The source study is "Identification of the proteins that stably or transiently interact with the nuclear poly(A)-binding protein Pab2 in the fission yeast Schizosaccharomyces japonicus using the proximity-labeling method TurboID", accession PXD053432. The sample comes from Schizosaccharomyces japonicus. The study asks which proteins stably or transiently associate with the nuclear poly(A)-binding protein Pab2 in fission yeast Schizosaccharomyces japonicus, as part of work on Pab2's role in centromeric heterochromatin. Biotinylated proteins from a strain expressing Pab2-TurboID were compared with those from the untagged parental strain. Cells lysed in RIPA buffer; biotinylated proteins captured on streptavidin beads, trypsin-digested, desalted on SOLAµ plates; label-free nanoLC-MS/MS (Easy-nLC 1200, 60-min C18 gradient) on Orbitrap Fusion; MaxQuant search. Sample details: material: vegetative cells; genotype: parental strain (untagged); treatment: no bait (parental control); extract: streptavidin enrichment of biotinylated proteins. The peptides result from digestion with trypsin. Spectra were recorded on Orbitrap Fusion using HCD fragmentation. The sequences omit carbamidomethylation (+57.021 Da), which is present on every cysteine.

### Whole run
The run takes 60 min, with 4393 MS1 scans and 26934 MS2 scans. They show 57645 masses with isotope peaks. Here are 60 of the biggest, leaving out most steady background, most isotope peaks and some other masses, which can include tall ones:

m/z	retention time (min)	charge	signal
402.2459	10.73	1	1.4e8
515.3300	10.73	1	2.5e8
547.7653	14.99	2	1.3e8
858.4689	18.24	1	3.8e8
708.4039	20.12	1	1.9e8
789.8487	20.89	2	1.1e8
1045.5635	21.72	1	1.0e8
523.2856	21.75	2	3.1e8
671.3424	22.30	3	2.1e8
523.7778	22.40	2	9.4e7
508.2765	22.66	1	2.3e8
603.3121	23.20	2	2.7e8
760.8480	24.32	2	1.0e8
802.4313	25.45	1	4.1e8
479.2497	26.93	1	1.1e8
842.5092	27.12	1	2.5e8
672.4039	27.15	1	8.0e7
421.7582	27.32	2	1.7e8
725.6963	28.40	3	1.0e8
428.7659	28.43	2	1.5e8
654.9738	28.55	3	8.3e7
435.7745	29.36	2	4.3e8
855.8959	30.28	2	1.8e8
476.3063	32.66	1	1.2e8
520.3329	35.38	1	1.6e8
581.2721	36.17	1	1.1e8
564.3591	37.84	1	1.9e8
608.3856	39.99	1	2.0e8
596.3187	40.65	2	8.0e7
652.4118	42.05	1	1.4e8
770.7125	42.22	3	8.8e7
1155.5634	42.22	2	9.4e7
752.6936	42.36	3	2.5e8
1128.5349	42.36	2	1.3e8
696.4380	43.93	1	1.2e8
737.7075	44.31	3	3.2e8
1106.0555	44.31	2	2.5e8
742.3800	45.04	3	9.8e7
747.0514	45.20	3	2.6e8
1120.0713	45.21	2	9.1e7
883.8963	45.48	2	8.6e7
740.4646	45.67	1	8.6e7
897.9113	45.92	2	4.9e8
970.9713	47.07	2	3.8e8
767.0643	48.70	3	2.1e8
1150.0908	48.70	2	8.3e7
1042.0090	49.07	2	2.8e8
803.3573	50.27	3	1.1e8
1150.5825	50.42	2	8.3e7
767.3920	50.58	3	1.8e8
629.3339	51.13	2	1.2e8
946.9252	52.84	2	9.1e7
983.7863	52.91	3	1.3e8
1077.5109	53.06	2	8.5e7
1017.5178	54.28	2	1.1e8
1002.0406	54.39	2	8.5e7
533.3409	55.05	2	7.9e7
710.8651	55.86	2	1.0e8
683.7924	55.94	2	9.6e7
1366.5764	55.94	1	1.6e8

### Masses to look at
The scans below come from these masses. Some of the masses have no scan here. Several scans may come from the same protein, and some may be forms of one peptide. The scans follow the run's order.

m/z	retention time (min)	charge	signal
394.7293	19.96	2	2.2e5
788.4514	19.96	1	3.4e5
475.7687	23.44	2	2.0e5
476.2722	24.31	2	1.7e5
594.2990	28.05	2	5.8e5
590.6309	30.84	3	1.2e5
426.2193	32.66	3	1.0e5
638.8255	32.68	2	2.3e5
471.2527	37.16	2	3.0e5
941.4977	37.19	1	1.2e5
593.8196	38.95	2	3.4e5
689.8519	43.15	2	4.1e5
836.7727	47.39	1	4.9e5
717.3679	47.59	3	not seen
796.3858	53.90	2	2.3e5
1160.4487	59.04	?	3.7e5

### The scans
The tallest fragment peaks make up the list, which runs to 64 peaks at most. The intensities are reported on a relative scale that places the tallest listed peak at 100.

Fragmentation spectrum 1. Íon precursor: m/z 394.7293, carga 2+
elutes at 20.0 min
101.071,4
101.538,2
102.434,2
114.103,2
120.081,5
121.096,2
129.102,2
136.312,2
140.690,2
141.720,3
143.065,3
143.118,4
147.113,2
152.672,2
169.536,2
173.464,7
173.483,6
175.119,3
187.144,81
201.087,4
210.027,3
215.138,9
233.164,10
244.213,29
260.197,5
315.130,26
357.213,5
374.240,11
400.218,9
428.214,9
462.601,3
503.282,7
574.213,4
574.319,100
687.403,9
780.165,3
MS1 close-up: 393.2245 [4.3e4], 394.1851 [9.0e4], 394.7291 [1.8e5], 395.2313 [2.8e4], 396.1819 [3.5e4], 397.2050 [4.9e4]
Proposed peptides:
#1 TLAENLK (confidence 99%)
Identified fragments: y1-H2O (129.102); y1 (147.113); a2 (187.144); int(AE) (201.087); b2 (215.138); y2 (260.197); int(AEN) (315.130); y3-NH3 (357.213); y3 (374.240); int(LAEN) (428.214); y4 (503.282); y5 (574.319); y6 (687.403)

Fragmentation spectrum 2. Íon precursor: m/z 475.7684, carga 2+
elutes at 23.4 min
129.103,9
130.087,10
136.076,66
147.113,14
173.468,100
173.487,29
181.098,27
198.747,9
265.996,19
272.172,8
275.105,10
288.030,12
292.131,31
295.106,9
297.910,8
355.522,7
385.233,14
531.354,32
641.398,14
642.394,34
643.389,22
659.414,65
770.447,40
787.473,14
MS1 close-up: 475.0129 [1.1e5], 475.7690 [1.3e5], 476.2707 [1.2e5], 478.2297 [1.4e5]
Proposed peptides:
#1 YQQGTLLK (confidence 90%)
Identified fragments: y1-H2O (129.103); y1-NH3 (130.087); immonium Y (136.076); y1 (147.113); b2-NH3 (275.105); b2 (292.131); y7-H2O^2 (385.233); y5 (531.354); y6-H2O (641.398); y6 (659.414); y7-NH3 (770.447); y7 (787.473)

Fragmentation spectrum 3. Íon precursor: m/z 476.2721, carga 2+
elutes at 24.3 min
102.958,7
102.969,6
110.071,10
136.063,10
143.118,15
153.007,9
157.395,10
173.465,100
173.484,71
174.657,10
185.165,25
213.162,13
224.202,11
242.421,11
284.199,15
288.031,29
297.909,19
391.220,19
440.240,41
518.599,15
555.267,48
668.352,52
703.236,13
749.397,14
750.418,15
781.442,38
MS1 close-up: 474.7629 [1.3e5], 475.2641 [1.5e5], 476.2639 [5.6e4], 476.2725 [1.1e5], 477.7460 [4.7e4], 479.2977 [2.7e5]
Proposed peptides:
#1 GLLLDHGAR (confidence 99%)
Identified fragments: immonium H (110.071); a2 (143.118); b3 (284.199); y7^2 (391.220); y4 (440.240); y5 (555.267); y6 (668.352); y7 (781.442)

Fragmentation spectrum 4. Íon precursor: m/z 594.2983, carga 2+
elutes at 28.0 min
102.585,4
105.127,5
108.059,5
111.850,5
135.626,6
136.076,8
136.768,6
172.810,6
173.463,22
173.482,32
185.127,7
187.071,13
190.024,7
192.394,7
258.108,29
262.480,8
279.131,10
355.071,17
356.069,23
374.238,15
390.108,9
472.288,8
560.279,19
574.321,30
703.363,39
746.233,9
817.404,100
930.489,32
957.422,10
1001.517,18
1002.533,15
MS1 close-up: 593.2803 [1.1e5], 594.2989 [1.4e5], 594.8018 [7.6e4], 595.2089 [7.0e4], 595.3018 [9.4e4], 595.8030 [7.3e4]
Proposed peptides:
#1 ADALNEAELGGK (confidence 99%)
Identified fragments: int(AL) (185.127); b2 (187.071); b3 (258.108); y4 (374.238); y6 (574.321); y7 (703.363); y8 (817.404); y9 (930.489); y10 (1001.517)

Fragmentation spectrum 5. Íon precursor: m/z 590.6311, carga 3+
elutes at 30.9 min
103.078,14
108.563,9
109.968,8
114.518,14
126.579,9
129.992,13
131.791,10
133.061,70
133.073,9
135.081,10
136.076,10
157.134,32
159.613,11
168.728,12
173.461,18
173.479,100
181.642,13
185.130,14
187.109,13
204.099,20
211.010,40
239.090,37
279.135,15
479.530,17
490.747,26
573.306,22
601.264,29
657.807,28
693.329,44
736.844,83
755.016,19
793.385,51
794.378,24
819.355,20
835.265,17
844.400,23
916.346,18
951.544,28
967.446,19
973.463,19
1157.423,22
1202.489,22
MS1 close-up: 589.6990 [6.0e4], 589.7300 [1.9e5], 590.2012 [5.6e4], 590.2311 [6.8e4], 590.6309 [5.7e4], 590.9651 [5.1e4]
Proposed peptides:
#1 ALLSALNDGASNHSGSQK (confidence 90%)
Identified fragments: a2 (157.134); b2 (185.130); y12^2 (601.264); y13^2 (657.807); y14^2 (693.329); y15^2 (736.844); y16^2 (793.385); y8 (844.400)

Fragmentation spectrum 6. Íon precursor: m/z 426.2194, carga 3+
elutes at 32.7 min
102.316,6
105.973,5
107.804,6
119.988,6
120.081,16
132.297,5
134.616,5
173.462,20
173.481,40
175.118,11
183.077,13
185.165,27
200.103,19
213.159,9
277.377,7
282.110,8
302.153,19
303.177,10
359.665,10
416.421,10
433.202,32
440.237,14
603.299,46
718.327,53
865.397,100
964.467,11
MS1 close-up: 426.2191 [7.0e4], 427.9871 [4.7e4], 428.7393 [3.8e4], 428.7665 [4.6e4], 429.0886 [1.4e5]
Proposed peptides:
#1 AQLVFDYHQR (confidence 99%)
Identified fragments: immonium F (120.081); y1 (175.118); b2-NH3 (183.077); int(LV-CO) (185.165); b2 (200.103); int(LV) (213.159); y4^2 (302.153); y2 (303.177); y5^2 (359.665); y6^2 (433.202); y3 (440.237); y4 (603.299); y5 (718.327); y6 (865.397); y7 (964.467)

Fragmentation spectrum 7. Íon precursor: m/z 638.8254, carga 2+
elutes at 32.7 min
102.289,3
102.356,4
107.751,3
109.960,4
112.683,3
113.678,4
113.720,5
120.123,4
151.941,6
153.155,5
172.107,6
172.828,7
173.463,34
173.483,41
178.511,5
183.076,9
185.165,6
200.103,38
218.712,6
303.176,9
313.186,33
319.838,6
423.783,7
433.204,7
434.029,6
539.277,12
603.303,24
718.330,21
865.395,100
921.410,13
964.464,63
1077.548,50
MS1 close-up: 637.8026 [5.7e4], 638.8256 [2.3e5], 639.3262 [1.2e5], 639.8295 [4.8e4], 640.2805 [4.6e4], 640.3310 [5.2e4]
Same neutral mass as scan 6, at another charge and at about the same time. Shared peaks include scan 6's b2, y2, y4, y5, y6, y6^2 and y7.
Proposed peptides:
#1 AQLVFDYHQR (confidence 99%)
Identified fragments: a2 (172.107); b2-NH3 (183.076); b2 (200.103); y2 (303.176); b3 (313.186); y6^2 (433.204); y8^2 (539.277); y4 (603.303); y5 (718.330); y6 (865.395); y7 (964.464); y8 (1077.548)

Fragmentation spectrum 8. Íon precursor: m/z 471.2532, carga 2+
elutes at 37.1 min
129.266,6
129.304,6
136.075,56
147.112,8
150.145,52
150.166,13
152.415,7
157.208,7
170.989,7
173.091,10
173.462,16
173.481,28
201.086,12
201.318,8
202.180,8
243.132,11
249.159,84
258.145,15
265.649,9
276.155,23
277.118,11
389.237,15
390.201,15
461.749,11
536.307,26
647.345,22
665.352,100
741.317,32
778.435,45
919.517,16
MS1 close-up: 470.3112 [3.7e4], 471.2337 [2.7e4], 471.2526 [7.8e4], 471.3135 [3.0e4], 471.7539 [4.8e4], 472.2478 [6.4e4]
Proposed peptides:
#1 YIEFIEK (confidence 99%)
Identified fragments: immonium Y (136.075); y1 (147.112); int(IE) (243.132); a2 (249.159); y2-H2O (258.145); y2 (276.155); int(EF) (277.118); y3 (389.237); int(IEF) (390.201); y4 (536.307); y5-H2O (647.345); y5 (665.352); y6 (778.435)

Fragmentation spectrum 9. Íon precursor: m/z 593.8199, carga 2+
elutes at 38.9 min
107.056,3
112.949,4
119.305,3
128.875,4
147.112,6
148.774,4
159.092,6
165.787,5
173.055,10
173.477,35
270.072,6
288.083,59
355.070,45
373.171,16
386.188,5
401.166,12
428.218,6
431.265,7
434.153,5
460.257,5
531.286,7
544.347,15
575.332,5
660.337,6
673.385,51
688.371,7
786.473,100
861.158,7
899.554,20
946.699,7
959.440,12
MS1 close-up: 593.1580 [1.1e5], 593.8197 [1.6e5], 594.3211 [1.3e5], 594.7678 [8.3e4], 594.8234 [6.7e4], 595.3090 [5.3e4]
Proposed peptides:
#1 DGDIIEINAVK (confidence 99%)
Identified fragments: y1 (147.112); b2 (173.055); b3-H2O (270.072); b3 (288.083); a4 (373.171); b4 (401.166); y4 (431.265); y5 (544.347); y6 (673.385); y7 (786.473); y8 (899.554)

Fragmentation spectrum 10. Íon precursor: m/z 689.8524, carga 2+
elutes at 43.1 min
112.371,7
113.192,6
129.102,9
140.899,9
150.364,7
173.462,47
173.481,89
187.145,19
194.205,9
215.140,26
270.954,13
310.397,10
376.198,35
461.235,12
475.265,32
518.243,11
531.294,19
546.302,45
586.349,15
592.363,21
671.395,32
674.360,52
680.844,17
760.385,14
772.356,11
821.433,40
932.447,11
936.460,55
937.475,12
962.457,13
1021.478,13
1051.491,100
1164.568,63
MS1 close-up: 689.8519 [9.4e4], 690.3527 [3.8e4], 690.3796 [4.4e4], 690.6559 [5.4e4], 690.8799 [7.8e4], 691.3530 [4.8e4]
Proposed peptides:
#1 LTLDDFQAVSNR (confidence 99%)
Identified fragments: a2 (187.145); b2 (215.140); y3 (376.198); y4 (475.265); y5 (546.302); y6 (674.360); precursor-H2O^2 (680.844); y7 (821.433); y8 (936.460); y9 (1051.491); y10 (1164.568)

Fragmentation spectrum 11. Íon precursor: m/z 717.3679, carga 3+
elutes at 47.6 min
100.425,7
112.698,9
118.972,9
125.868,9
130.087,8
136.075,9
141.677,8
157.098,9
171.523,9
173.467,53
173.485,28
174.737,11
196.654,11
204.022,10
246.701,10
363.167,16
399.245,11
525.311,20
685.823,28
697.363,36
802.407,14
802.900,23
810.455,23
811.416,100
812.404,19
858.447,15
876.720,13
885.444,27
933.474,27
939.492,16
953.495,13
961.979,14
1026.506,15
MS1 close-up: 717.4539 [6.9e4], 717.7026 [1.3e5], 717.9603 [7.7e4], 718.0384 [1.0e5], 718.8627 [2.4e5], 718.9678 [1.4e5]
Proposed peptides:
#1 VGAGPFPTEQLNEIGDHLQK (confidence 90%)
Identified fragments: y1-NH3 (130.087); b2 (157.098); y4 (525.311); y6 (697.363); y14-H2O^2 (802.407); y14-NH3^2 (802.900); y7 (810.455); y14^2 (811.416); y16^2 (933.474); y8 (939.492); y17^2 (961.979)

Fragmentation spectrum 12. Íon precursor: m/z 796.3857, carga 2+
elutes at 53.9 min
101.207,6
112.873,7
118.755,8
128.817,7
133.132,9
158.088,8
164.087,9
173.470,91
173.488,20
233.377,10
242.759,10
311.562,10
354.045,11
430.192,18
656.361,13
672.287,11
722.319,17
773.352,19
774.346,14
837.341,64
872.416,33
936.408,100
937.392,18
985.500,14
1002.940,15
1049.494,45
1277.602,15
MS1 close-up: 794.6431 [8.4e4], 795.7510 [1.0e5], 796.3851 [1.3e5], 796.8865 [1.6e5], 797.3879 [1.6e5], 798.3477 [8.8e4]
Proposed peptides:
#1 NSLDLLVDEAEM[Oxidation]AR (confidence 90%)
Identified fragments: b4 (430.192); b6 (656.361); y6 (722.319); y7 (837.341); y8-CH4SO (872.416); y8 (936.408); y9-CH4SO (985.500); y9 (1049.494); y11 (1277.602)

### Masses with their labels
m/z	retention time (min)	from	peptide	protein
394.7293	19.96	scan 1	TLAENLK	ilv3
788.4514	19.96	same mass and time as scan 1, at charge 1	TLAENLK	ilv3
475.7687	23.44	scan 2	YQQGTLLK	ilv3
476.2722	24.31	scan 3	GLLLDHGAR	cct6
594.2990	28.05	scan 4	ADALNEAELGGK	SJAG_00044
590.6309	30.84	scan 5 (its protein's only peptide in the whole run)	ALLSALNDGASNHSGSQK	pdc1 (rests on one peptide)
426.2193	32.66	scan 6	AQLVFDYHQR	SJAG_00044
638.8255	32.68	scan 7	AQLVFDYHQR	SJAG_00044
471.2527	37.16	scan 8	YIEFIEK	SJAG_00044
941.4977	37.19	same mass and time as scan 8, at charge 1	YIEFIEK	SJAG_00044
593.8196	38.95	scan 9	DGDIIEINAVK	ilv3
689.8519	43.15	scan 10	LTLDDFQAVSNR	ilv3
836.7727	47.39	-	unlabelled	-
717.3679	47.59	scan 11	VGAGPFPTEQLNEIGDHLQK	SJAG_00044
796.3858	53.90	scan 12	NSLDLLVDEAEM[Oxidation]AR	ilv3
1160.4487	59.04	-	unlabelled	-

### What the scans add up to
- Scans 1, 2, 9, 10 and 12: 5 peptides of dihydroxy-acid dehydratase (ilv3, B6K5X3). These scans cover residues 325-336, 384-390, 536-560 and 572-579 of its 597 residues.
- Scans 4, 6, 7, 8 and 11: 4 peptides of Adenylosuccinate synthetase (SJAG_00044, B6JUV1). These scans cover residues 116-137, 282-301 and 406-412 of its 434 residues.